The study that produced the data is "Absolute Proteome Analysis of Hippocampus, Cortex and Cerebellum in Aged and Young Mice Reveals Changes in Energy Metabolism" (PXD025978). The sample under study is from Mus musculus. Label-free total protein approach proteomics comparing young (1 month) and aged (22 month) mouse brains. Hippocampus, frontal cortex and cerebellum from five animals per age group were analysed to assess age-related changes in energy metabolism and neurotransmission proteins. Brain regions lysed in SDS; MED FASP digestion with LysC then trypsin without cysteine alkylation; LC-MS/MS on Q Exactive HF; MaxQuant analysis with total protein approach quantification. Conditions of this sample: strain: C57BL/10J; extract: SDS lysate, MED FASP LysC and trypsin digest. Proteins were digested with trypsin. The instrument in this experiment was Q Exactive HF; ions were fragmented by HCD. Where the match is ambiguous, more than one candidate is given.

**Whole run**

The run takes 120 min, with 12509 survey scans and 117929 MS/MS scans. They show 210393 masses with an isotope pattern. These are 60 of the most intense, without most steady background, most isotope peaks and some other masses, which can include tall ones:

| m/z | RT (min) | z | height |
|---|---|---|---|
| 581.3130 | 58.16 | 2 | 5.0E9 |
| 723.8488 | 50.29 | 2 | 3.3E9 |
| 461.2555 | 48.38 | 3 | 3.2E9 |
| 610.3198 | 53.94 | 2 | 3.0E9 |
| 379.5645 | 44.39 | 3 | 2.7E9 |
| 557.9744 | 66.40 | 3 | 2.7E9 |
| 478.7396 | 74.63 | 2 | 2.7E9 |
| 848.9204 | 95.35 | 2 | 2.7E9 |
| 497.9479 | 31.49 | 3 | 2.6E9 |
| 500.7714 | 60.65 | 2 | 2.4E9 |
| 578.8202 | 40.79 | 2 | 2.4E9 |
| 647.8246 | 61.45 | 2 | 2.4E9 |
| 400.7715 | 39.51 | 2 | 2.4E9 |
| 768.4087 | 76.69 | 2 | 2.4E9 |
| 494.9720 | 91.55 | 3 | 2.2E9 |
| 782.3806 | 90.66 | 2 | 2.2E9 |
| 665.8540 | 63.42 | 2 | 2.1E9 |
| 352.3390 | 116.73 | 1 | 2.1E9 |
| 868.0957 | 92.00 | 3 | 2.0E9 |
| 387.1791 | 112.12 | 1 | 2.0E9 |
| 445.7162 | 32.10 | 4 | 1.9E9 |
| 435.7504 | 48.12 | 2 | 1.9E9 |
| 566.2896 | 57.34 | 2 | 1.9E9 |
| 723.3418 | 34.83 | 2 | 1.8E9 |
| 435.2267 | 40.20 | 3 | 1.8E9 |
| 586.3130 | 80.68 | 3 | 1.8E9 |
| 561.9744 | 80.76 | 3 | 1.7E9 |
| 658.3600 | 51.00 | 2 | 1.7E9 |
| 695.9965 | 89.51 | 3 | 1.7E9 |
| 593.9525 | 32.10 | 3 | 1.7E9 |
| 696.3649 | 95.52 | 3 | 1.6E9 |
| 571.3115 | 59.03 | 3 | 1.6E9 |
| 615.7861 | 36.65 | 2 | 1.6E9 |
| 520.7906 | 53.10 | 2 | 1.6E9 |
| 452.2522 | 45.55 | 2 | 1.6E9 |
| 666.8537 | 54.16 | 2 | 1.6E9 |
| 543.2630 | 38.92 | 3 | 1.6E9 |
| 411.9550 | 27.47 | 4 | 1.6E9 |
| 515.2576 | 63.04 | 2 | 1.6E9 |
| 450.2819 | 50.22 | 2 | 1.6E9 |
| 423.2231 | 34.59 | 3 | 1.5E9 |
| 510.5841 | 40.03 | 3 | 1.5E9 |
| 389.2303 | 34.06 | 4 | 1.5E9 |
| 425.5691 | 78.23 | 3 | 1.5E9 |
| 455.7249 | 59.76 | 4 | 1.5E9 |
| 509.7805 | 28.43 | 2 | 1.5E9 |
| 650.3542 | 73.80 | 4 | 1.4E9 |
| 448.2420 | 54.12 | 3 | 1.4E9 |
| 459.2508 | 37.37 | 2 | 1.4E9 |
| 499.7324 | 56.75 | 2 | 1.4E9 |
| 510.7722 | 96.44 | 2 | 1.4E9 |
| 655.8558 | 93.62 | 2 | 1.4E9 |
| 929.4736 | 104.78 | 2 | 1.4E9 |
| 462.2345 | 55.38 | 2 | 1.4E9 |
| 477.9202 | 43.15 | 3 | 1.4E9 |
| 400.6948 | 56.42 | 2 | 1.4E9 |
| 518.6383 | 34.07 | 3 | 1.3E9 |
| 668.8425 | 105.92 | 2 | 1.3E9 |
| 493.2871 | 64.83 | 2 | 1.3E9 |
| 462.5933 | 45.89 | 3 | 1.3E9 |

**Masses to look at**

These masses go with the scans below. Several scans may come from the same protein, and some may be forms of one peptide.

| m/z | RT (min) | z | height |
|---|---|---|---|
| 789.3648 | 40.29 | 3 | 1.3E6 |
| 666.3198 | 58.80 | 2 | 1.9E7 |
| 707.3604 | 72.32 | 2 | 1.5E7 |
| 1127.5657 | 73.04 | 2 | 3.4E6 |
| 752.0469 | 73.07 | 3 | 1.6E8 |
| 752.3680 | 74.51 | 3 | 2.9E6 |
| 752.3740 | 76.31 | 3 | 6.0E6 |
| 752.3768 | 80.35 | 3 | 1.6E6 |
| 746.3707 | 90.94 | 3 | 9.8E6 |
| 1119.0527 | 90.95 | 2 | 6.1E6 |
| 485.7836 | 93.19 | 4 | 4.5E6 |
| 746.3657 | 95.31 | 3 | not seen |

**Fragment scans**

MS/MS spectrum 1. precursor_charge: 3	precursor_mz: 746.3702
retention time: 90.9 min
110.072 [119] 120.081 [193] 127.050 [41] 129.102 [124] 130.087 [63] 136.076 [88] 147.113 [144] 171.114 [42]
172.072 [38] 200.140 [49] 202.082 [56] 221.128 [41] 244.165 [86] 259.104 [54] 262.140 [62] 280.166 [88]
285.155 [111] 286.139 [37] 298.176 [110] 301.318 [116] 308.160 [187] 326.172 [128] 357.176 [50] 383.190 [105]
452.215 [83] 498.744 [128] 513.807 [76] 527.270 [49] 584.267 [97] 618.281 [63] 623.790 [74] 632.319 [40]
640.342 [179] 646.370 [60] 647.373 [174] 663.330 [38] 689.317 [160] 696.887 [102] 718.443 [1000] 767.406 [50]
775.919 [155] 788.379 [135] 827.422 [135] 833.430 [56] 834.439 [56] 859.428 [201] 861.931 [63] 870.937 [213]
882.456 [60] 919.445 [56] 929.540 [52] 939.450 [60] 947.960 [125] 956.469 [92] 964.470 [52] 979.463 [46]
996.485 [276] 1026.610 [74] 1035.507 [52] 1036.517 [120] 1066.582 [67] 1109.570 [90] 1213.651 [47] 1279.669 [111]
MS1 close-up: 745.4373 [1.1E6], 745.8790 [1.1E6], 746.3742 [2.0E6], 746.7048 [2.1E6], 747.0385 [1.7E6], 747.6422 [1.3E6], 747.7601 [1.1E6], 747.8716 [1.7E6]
Candidate: [-17.0265]-QTIGNSCGTIGLIHAVANNQDK
Match confidence: firm, 99%
Other candidates: none
From: Ubiquitin carboxyl-terminal hydrolase isozyme L1 (Uchl1, Q9R0P9)
Peak assignments: 110.072 Imm-H; 129.102 y1-H2O; 130.087 y1-NH3; 147.113 y1; 171.114 internal-IG; 172.072 internal-GN; 202.082 internal-NS; 259.104 internal-GNS; 262.140 y2; 285.155 internal-IGN; 298.176 a3; 308.160 b3-H2O; 326.172 b3; 383.190 b4; 498.744 y9++; 584.267 b6; 618.281 y5; 640.342 y12++; 689.317 y6; 696.887 y13++; 767.406 y15-NH3++; 775.919 y15++; 788.379 y7; 827.422 y16++; 859.428 y8; 861.931 y17-H2O++; 870.937 y17++; 919.445 y18-NH3++; 947.960 y19-NH3++; 956.469 y19++; 979.463 y9-NH3; 996.485 y9; 1109.570 y10; 1279.669 y12

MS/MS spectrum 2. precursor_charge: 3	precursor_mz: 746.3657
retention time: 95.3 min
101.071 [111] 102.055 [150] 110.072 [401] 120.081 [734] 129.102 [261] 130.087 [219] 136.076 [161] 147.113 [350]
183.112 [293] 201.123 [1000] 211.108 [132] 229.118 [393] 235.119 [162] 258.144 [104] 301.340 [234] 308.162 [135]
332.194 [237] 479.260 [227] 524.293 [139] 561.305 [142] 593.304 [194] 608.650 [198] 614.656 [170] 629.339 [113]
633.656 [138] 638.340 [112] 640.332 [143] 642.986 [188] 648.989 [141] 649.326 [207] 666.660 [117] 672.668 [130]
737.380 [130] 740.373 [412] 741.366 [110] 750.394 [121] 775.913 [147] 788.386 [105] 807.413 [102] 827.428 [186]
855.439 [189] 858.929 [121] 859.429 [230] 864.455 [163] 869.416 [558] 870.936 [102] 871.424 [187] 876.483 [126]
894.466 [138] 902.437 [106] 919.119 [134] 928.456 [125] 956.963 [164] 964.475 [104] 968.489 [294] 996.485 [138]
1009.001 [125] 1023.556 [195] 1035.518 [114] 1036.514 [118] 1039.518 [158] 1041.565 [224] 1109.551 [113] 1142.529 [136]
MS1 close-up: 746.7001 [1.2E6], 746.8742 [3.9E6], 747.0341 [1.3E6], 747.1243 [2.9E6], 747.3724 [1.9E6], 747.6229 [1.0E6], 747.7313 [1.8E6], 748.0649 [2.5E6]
The same precursor as scan 1, but 4 min later. Recurring here: scan 1's y7, y8, y9, y10, y12++, y15++, y16++ and y17++.
Candidate: [-17.0265]-QTIGNSCGTIGLIHAVANNQDK
Match confidence: good, 90%
Other candidates: none
From: Ubiquitin carboxyl-terminal hydrolase isozyme L1 (Uchl1, Q9R0P9)
Peak assignments: 101.071 Imm-Q; 110.072 Imm-H; 129.102 y1-H2O; 130.087 y1-NH3; 147.113 y1; 308.162 b3-H2O; 640.332 y12++; 740.373 prec-H2O+++; 775.913 y15++; 788.386 y7; 827.428 y16++; 858.929 b18-NH3++; 859.429 y8; 870.936 y17++; 996.485 y9; 1109.551 y10
Probable second peptide in the scan: EVLADRPLFPHVLCHNCAVEFNFGQK/4 at m/z 746.62, with 229.118 b2; 332.194 y3; 479.260 y4; 593.304 y5; 869.416 y7; 1039.518 y9; 1041.565 b9; 1142.529 y10

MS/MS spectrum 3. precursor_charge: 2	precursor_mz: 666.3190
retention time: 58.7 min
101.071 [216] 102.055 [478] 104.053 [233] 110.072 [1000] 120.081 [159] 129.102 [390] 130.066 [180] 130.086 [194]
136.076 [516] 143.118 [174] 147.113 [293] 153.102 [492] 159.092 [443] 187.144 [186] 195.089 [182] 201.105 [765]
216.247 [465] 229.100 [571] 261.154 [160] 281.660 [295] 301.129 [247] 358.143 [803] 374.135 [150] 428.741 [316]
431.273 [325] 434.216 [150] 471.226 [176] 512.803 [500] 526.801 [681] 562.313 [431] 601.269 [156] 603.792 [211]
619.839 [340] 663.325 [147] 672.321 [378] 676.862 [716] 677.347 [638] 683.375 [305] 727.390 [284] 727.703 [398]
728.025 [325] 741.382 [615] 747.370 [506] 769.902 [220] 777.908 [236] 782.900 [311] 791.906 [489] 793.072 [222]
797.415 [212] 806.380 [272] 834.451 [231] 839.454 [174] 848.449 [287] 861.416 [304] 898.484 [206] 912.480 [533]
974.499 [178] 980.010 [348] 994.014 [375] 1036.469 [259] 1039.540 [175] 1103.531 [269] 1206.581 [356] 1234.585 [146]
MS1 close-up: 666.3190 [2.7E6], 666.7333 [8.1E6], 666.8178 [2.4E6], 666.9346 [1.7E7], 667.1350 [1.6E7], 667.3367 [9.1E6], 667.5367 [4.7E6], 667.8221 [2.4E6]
Candidate: PMEINPEM[+15.9949]LNK
Match confidence: good, 95%
Other candidates: none
From: Ubiquitin carboxyl-terminal hydrolase isozyme L1 (Uchl1, Q9R0P9)
Peak assignments: 102.055 Imm-E; 104.053 Imm-M; 129.102 y1-H2O; 130.086 y1-NH3; 147.113 y1; 201.105 a2; 229.100 b2; 261.154 y2; 358.143 b3; 374.135 internal-PEM[+15.9949]; 471.226 b4; 601.269 internal-PEM[+15.9949]LN; 683.375 y6-CH4SO; 747.370 y6; 797.415 y7-CH4SO; 861.416 y7; 974.499 y8; 1039.540 y9-CH4SO; 1103.531 y9; 1234.585 y10

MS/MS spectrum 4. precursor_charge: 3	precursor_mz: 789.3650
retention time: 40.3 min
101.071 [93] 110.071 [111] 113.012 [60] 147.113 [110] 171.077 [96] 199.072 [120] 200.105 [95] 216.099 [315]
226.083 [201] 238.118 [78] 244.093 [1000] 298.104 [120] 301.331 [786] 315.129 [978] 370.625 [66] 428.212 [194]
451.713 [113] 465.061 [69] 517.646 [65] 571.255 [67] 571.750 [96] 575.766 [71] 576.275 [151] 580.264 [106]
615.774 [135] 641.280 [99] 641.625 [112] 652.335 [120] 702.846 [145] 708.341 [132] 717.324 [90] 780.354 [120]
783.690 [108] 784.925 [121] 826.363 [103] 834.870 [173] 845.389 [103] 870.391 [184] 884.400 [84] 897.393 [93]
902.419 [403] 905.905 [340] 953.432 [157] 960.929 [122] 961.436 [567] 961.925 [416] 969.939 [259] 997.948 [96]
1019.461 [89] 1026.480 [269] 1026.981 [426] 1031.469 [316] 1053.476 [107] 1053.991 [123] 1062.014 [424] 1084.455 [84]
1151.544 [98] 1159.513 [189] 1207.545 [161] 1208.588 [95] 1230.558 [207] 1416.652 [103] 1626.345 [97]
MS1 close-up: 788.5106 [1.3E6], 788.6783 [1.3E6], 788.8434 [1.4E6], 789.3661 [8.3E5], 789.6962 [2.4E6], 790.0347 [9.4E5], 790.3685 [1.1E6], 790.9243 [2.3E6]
Candidate: NEAIQAAHDSVAQEGQCRVD[-18.0106]DK
Match confidence: tentative, 45%
Other candidates: NEAIQAAHDSVAQEGQCRVDD[-18.0106]K [tentative, 45%]
From: Ubiquitin carboxyl-terminal hydrolase isozyme L1 (Uchl1, Q9R0P9)
Peak assignments for the first candidate: 101.071 Imm-Q; 110.071 Imm-H; 147.113 y1; 171.077 y3-H2O++; 200.105 internal-QA; 216.099 a2; 226.083 b2-H2O; 244.093 b2; 298.104 b3-NH3; 315.129 b3; 428.212 b4; 451.713 y8++; 571.255 y10-H2O++; 571.750 y10-NH3++; 580.264 y10++; 615.774 y11++; 717.324 y6; 783.690 prec-NH3+++; 826.363 y15-NH3++; 834.870 y15++; 845.389 y7; 870.391 y16++; 884.400 y8-H2O; 897.393 y17-NH3++; 902.419 y8; 905.905 y17++; 960.929 y18-H2O++; 961.436 y18-NH3++; 969.939 y18++; 1019.461 b10-H2O; 1026.480 y19++; 1026.981 y19++ M+1; 1031.469 y9; 1053.476 y20-NH3++; 1062.014 y20++; 1159.513 y10; 1230.558 y11; 1416.652 y13

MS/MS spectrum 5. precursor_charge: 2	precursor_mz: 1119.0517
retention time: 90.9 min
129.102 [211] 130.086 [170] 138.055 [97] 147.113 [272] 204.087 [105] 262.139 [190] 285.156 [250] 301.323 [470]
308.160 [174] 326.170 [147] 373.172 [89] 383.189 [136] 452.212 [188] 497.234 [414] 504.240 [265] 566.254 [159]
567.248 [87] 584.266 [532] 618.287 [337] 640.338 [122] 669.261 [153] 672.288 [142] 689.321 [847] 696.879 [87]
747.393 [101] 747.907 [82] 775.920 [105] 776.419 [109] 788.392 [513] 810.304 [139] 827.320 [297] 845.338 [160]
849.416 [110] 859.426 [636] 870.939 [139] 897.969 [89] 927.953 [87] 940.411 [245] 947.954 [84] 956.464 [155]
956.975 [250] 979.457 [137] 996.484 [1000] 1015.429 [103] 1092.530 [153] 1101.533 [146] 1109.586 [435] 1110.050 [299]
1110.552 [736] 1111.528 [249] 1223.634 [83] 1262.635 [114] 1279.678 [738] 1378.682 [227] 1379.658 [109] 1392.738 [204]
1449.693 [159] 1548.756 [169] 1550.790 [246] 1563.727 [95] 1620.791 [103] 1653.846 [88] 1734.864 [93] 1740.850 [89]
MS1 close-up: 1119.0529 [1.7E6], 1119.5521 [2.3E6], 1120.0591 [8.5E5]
The same neutral mass as scan 1, at another charge and at about the same time. Recurring here: that scan's y9, y10, y12, y12++, y13++, y15++, y17++ and y19++.
Candidate: [-17.0265]-QTIGNSCGTIGLIHAVANNQDK
Match confidence: firm, 99%
Other candidates: none
From: Ubiquitin carboxyl-terminal hydrolase isozyme L1 (Uchl1, Q9R0P9)
Peak assignments: 129.102 y1-H2O; 130.086 y1-NH3; 147.113 y1; 262.139 y2; 285.156 internal-IGN; 308.160 b3-H2O; 326.170 b3; 373.172 y3-NH3; 383.189 b4; 497.234 b5; 504.240 y4; 566.254 b6-H2O; 567.248 b6-NH3; 584.266 b6; 618.287 y5; 640.338 y12++; 669.261 b7-H2O; 672.288 y6-NH3; 689.321 y6; 696.879 y13++; 747.393 y14++; 775.920 y15++; 776.419 y15++ M+1; 788.392 y7; 827.320 b9-H2O; 845.338 b9; 859.426 y8; 870.939 y17++; 927.953 y18++; 940.411 b10-H2O; 947.954 y19-NH3++; 956.464 y19++; 979.457 y9-NH3; 996.484 y9; 1092.530 y10-NH3; 1109.586 y10; 1110.050 prec-H2O++; 1110.552 prec-NH3++; 1111.528 b12-NH3; 1262.635 y12-NH3; 1279.678 y12; 1378.682 b14; 1392.738 y13; 1449.693 b15; 1548.756 b16; 1653.846 y16; 1740.850 y17

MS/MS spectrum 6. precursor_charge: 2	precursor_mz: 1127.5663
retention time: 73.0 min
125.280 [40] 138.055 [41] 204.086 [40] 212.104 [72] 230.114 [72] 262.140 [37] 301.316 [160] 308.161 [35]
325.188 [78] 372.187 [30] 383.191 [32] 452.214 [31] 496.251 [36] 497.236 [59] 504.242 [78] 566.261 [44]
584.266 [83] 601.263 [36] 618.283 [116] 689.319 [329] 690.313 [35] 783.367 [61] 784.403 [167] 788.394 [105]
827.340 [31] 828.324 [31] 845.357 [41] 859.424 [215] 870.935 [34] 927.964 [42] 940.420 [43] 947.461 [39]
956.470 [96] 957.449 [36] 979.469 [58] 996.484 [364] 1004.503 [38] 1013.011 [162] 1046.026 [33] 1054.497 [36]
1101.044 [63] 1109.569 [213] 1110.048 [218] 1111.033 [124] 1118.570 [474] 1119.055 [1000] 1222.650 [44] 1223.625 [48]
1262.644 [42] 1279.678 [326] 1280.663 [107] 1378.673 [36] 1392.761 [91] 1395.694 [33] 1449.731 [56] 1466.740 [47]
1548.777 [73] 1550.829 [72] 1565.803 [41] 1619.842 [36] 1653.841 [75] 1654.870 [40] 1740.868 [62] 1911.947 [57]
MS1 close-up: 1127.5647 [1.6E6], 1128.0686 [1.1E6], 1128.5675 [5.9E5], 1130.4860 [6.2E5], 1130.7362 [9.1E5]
Relative to scan 5, this peptide measures about 17.03 Da heavier. Shared peaks include that scan's y10, y12, y13, y16, y17, y17++, y18++ and y19++. Moved by the same mass: scan 5's b14 to 1395.694, b15 to 1466.740, b16 to 1565.803.
Candidate: QTIGNSCGTIGLIHAVANNQDK
Match confidence: firm, 99%
Other candidates: none
From: Ubiquitin carboxyl-terminal hydrolase isozyme L1 (Uchl1, Q9R0P9)
Peak assignments: 212.104 b2-H2O; 230.114 b2; 262.140 y2; 325.188 b3-H2O; 372.187 y3-H2O; 383.191 b4-NH3; 496.251 b5-H2O; 497.236 b5-NH3; 504.242 y4; 584.266 b6-NH3; 601.263 y5-NH3; 618.283 y5; 689.319 y6; 788.394 y7; 845.357 b9-NH3; 859.424 y8; 870.935 y17++; 927.964 y18++; 947.461 y19-H2O++; 956.470 y19++; 957.449 b10-H2O; 979.469 y9-NH3; 996.484 y9; 1004.503 y20-NH3++; 1013.011 y20++; 1054.497 b21++; 1109.569 y10; 1118.570 prec-H2O++; 1119.055 prec-NH3++; 1222.650 y11; 1262.644 y12-NH3; 1279.678 y12; 1378.673 b14-NH3; 1392.761 y13; 1395.694 b14; 1449.731 b15-NH3; 1466.740 b15; 1548.777 b16-NH3; 1550.829 y15; 1565.803 b16; 1619.842 b17-NH3; 1653.841 y16; 1740.868 y17; 1911.947 y19

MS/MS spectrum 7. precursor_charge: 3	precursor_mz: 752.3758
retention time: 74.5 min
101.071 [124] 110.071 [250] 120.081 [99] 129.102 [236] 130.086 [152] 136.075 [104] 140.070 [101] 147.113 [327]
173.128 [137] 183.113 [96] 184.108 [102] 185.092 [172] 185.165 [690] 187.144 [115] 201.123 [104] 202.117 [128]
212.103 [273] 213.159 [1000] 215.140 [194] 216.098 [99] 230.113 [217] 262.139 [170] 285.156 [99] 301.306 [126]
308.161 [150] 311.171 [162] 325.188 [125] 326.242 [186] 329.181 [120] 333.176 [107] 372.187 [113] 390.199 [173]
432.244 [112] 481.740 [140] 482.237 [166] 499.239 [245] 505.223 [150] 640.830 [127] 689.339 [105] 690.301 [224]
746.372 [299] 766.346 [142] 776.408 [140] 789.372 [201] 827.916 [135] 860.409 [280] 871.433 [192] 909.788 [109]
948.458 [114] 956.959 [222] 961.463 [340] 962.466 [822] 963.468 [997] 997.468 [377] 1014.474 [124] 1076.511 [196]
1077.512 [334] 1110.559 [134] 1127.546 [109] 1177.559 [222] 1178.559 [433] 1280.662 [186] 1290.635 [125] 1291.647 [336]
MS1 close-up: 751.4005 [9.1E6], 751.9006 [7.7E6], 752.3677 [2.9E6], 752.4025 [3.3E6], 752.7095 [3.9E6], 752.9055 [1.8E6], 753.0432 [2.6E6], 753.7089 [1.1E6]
Against scan 6, this peptide measures about 0.99 Da heavier. Recurring here: that scan's b2 and y2. Shifted by that mass: that scan's y4 to 505.223, y6 to 690.301, y7 to 789.372, y8 to 860.409, y9 to 997.468.
Candidate: QTIGNSCGTIGLIHAVANN[+0.9840]QDK
Match confidence: firm, 98%
Other candidates: none
From: Ubiquitin carboxyl-terminal hydrolase isozyme L1 (Uchl1, Q9R0P9)
Peak assignments: 101.071 a1; 110.071 Imm-H; 129.102 y1-H2O; 130.086 y1-NH3; 147.113 y1; 202.117 a2; 212.103 b2-H2O; 230.113 b2; 262.139 y2; 285.156 internal-IGN; 325.188 b3-H2O; 329.181 internal-GTIG; 372.187 y3-H2O; 390.199 y3; 499.239 y9++; 505.223 y4; 640.830 y12++; 690.301 y6; 746.372 prec-H2O+++; 776.408 y15++; 789.372 y7; 827.916 y16++; 860.409 y8; 871.433 y17++; 948.458 y19-NH3++; 956.959 y19++; 997.468 y9; 1014.474 b11-H2O; 1110.559 y10; 1127.546 b12-H2O; 1280.662 y12

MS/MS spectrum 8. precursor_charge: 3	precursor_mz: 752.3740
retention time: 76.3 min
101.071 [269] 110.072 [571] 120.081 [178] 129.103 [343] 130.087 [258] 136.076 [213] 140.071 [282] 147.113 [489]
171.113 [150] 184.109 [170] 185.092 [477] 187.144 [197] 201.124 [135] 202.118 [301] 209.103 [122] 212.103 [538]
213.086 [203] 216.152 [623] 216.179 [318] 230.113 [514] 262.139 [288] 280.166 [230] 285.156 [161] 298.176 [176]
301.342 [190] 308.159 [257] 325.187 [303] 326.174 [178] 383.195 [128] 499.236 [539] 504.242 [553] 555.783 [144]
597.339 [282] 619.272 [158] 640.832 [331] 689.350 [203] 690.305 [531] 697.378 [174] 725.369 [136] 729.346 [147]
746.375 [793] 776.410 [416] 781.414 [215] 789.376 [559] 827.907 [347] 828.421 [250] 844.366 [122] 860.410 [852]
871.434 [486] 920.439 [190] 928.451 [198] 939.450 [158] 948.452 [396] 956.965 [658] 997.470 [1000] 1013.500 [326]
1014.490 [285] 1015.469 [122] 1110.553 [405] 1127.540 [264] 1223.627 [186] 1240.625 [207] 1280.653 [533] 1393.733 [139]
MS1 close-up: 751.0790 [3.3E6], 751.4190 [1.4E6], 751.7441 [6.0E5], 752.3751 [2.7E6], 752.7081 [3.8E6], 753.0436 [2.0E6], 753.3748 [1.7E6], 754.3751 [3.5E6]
Same precursor as scan 7, but 2 min later. A modification may sit on another residue here, which would move the fragments between the two sites. Recurring here: scan 7's y9++, y10, y12, y12++, y15++, y16++, y17++ and y19++.
Candidate: QTIGNSCGTIGLIHAVAN[+0.9840]NQDK
Match confidence: firm, 98%
Other candidates: none
From: Ubiquitin carboxyl-terminal hydrolase isozyme L1 (Uchl1, Q9R0P9)
Peak assignments: 101.071 a1; 110.072 Imm-H; 129.103 y1-H2O; 130.087 y1-NH3; 147.113 y1; 171.113 internal-IG; 202.118 a2; 209.103 internal-HA; 212.103 b2-H2O; 213.086 b2-NH3; 230.113 b2; 262.139 y2; 285.156 internal-IGN; 325.187 b3-H2O; 326.174 b3-NH3; 383.195 b4-NH3; 499.236 y9++; 504.242 y4; 555.783 y10++; 619.272 y5; 640.832 y12++; 689.350 b14-H2O++; 690.305 y6; 697.378 y13++; 725.369 b15-NH3++; 746.375 prec-H2O+++; 776.410 y15++; 789.376 y7; 827.907 y16++; 844.366 b9-H2O; 860.410 y8; 871.434 y17++; 928.451 y18++; 948.452 y19-NH3++; 956.965 y19++; 997.470 y9; 1013.500 y20++; 1015.469 b11-NH3; 1110.553 y10; 1127.540 b12-H2O; 1223.627 y11; 1240.625 b13-H2O; 1280.653 y12; 1393.733 y13

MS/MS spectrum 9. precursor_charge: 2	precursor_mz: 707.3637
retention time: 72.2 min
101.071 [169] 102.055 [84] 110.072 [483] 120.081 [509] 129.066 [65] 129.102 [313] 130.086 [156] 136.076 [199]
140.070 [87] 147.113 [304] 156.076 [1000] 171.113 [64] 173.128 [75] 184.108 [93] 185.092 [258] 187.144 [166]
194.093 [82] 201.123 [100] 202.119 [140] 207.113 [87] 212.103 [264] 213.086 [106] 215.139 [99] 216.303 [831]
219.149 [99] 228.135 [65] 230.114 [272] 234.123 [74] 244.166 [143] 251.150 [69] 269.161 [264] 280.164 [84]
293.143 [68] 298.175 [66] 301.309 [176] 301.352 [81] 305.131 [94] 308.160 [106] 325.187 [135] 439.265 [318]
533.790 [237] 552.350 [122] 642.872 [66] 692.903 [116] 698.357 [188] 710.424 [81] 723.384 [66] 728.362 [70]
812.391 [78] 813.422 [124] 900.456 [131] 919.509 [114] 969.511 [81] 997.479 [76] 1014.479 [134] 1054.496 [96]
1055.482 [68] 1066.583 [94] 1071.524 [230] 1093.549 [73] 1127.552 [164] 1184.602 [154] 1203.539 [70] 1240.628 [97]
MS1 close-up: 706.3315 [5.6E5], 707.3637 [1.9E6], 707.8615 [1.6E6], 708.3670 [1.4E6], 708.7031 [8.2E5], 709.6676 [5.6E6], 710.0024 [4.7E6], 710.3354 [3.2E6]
Compared with scan 6, the neutral mass is about 840.41 Da lighter. Recurring here: that scan's b2. Moved by the same mass: scan 6's y9 to 156.076 (y1 here), y10 to 269.161 (y2 here), y12 to 439.265 (y4 here), y13 to 552.350 (y5 here), y15 to 710.424 (y7 here).
Candidate: QTIGNSCGTIGLIH
Match confidence: firm, 99%
Other candidates: none
From: Ubiquitin carboxyl-terminal hydrolase isozyme L1 (Uchl1, Q9R0P9)
Peak assignments: 101.071 a1; 110.072 Imm-H; 156.076 y1; 171.113 internal-IG; 187.144 internal-TI-CO; 202.119 a2; 212.103 b2-H2O; 213.086 b2-NH3; 215.139 internal-TI; 230.114 b2; 251.150 y2-H2O; 269.161 y2; 325.187 b3-H2O; 439.265 y4; 552.350 y5; 698.357 prec-H2O++; 710.424 y7; 813.422 y8; 900.456 y9; 997.479 y10-NH3; 1014.479 b11-H2O; 1054.496 y11-NH3; 1071.524 y11; 1127.552 b12-H2O; 1184.602 y12; 1240.628 b13-H2O

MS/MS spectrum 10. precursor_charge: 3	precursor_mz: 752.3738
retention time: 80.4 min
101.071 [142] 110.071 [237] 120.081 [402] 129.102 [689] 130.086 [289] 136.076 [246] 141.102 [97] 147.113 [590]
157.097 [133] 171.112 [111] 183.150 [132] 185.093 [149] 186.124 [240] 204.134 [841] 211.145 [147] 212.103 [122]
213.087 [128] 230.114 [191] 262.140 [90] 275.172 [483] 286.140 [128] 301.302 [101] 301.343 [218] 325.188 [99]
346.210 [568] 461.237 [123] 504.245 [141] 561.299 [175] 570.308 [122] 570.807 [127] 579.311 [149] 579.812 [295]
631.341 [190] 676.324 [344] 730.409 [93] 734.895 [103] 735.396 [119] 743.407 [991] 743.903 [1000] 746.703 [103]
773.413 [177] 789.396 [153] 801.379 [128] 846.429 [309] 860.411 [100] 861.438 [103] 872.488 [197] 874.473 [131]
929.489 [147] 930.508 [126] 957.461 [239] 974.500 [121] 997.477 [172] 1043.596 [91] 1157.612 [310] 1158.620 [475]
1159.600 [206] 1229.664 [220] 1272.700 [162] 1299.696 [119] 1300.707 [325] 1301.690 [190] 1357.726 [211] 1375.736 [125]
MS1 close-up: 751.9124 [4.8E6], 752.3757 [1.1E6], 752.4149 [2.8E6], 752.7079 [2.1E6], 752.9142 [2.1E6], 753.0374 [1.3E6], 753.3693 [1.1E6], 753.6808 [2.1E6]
Same precursor as scan 8, but 4 min later. Shared peaks include that scan's b2, y1, y2, y4, y8 and y9.
Candidate: QTIGNSCGTIGLIHAVAN[+0.9840]NQDK
Match confidence: fair, 80%
Other candidates: none
From: Ubiquitin carboxyl-terminal hydrolase isozyme L1 (Uchl1, Q9R0P9), if the peptide is right
Peak assignments: 101.071 a1; 110.071 Imm-H; 129.102 y1-H2O; 130.086 y1-NH3; 147.113 y1; 212.103 b2-H2O; 213.087 b2-NH3; 230.114 b2; 262.140 y2; 325.188 b3-H2O; 504.245 y4; 746.703 prec-NH3+++; 860.411 y8; 957.461 b10-H2O; 997.477 y9; 1375.736 y13-H2O

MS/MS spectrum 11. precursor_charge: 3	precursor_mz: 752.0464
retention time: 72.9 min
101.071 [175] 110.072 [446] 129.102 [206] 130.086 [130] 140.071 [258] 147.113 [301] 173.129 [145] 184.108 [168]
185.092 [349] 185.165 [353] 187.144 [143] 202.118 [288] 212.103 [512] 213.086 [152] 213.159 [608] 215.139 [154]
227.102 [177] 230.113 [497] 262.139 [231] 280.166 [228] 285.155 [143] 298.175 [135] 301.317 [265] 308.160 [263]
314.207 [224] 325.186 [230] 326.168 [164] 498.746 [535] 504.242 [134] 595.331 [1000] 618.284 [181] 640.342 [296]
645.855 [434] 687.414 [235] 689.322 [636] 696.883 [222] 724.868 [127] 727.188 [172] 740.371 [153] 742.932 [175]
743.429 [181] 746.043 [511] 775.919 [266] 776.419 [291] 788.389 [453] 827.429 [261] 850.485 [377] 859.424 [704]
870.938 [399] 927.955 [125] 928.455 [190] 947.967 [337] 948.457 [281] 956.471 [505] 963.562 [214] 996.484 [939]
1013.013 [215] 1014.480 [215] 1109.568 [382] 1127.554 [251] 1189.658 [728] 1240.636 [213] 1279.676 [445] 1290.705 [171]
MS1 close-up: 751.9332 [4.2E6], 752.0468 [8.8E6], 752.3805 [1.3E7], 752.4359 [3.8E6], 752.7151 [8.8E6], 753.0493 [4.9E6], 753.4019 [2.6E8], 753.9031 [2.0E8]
The same neutral mass as scan 6, in a different charge state and at about the same time. Shared peaks include that scan's y8, y9, y10, y12, y17++, y18++, y19++ and y20++.
Candidate: QTIGNSCGTIGLIHAVANNQDK
Match confidence: firm, 99%
Other candidates: none
From: Ubiquitin carboxyl-terminal hydrolase isozyme L1 (Uchl1, Q9R0P9)
Peak assignments: 101.071 a1; 110.072 Imm-H; 129.102 y1-H2O; 130.086 y1-NH3; 147.113 y1; 187.144 internal-TI-CO; 202.118 a2; 212.103 b2-H2O; 213.086 b2-NH3; 215.139 internal-TI; 230.113 b2; 262.139 y2; 285.155 internal-IGN; 325.186 b3-H2O; 326.168 b3-NH3; 498.746 y9++; 504.242 y4; 618.284 y5; 640.342 y12++; 689.322 y6; 696.883 y13++; 724.868 b15-H2O++; 746.043 prec-H2O+++; 775.919 y15++; 776.419 y15++ M+1; 788.389 y7; 827.429 y16++; 859.424 y8; 870.938 y17++; 927.955 y18++; 928.455 y18++ M+1; 956.471 y19++; 996.484 y9; 1013.013 y20++; 1109.568 y10; 1127.554 b12-H2O; 1240.636 b13-H2O; 1279.676 y12
Probable second peptide in the scan: VLTPELYAELRAK/2 at m/z 751.94, with 213.159 b2; 314.207 b3; 687.414 y6; 963.562 y8; 1189.658 y10; 1290.705 y11

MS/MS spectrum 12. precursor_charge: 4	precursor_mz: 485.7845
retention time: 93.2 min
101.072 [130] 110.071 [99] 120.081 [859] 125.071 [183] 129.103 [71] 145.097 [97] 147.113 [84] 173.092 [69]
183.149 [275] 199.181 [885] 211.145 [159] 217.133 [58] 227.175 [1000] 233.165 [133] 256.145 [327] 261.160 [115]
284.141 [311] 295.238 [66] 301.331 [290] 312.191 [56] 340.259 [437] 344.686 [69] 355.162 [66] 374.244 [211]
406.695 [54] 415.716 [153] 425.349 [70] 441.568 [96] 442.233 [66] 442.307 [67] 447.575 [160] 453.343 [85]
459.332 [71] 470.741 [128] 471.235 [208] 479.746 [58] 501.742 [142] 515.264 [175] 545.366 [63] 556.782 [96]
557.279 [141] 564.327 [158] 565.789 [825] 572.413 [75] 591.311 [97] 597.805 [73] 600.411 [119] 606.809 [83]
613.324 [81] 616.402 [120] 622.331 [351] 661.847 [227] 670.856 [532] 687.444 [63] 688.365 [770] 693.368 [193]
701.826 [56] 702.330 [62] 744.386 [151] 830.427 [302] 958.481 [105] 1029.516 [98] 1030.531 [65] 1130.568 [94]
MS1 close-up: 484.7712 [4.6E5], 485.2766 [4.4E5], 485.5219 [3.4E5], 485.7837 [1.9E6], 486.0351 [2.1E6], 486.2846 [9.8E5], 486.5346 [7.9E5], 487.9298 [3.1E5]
Candidate: LLLLFPLTAQHENFRK
Match confidence: firm, 99%
Other candidates: none
From: Ubiquitin carboxyl-terminal hydrolase isozyme L1 (Uchl1, Q9R0P9)
Peak assignments: 101.072 Imm-Q; 110.071 Imm-H; 120.081 Imm-F; 129.103 y1-H2O; 145.097 internal-TA-CO; 147.113 y1; 173.092 internal-TA; 183.149 internal-PL-CO; 199.181 a2; 211.145 internal-PL; 217.133 y3-NH3++; 227.175 b2; 233.165 internal-LF-CO; 261.160 internal-LF; 312.191 internal-PLT; 340.259 b3; 374.244 internal-LLF; 415.716 y6++; 425.349 a4; 447.575 y11+++; 453.343 b4; 470.741 y7-H2O++; 471.235 y7-NH3++; 479.746 y7++; 515.264 y8++; 556.782 y9-H2O++; 557.279 y9-NH3++; 564.327 y4; 565.789 y9++; 572.413 a5; 600.411 b5; 613.324 y10-H2O++; 622.331 y10++; 661.847 y11-H2O++; 670.856 y11++; 693.368 y5; 744.386 y12++; 830.427 y6; 958.481 y7; 1029.516 y8; 1130.568 y9

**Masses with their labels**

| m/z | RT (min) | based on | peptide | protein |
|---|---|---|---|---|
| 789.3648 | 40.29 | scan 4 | NEAIQAAHDSVAQEGQCRVD[-18.0106]DK (site uncertain) | Uchl1 |
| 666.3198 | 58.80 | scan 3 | PMEINPEM[+15.9949]LNK | Uchl1 |
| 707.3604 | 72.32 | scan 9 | QTIGNSCGTIGLIH | Uchl1 |
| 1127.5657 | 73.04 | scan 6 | QTIGNSCGTIGLIHAVANNQDK | Uchl1 |
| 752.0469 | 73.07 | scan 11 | QTIGNSCGTIGLIHAVANNQDK | Uchl1 |
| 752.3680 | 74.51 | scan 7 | QTIGNSCGTIGLIHAVANN[+0.9840]QDK | Uchl1 |
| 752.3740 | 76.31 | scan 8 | QTIGNSCGTIGLIHAVAN[+0.9840]NQDK | Uchl1 |
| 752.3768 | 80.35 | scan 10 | QTIGNSCGTIGLIHAVAN[+0.9840]NQDK (uncertain) | Uchl1, if the peptide is right |
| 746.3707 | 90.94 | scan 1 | [-17.0265]-QTIGNSCGTIGLIHAVANNQDK | Uchl1 |
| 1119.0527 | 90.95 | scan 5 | [-17.0265]-QTIGNSCGTIGLIHAVANNQDK | Uchl1 |
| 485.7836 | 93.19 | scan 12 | LLLLFPLTAQHENFRK | Uchl1 |
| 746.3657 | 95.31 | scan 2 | [-17.0265]-QTIGNSCGTIGLIHAVANNQDK | Uchl1 |

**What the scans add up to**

- Scans 1, 2, 3, 4, 5, 6, 7, 8, 9, 11 and 12: 5 peptides of Ubiquitin carboxyl-terminal hydrolase isozyme L1 (Uchl1, Q9R0P9). These scans cover residues 5-15, 49-64, 84-105 and 136-157 of its 223 residues. Scan 10 may belong here too.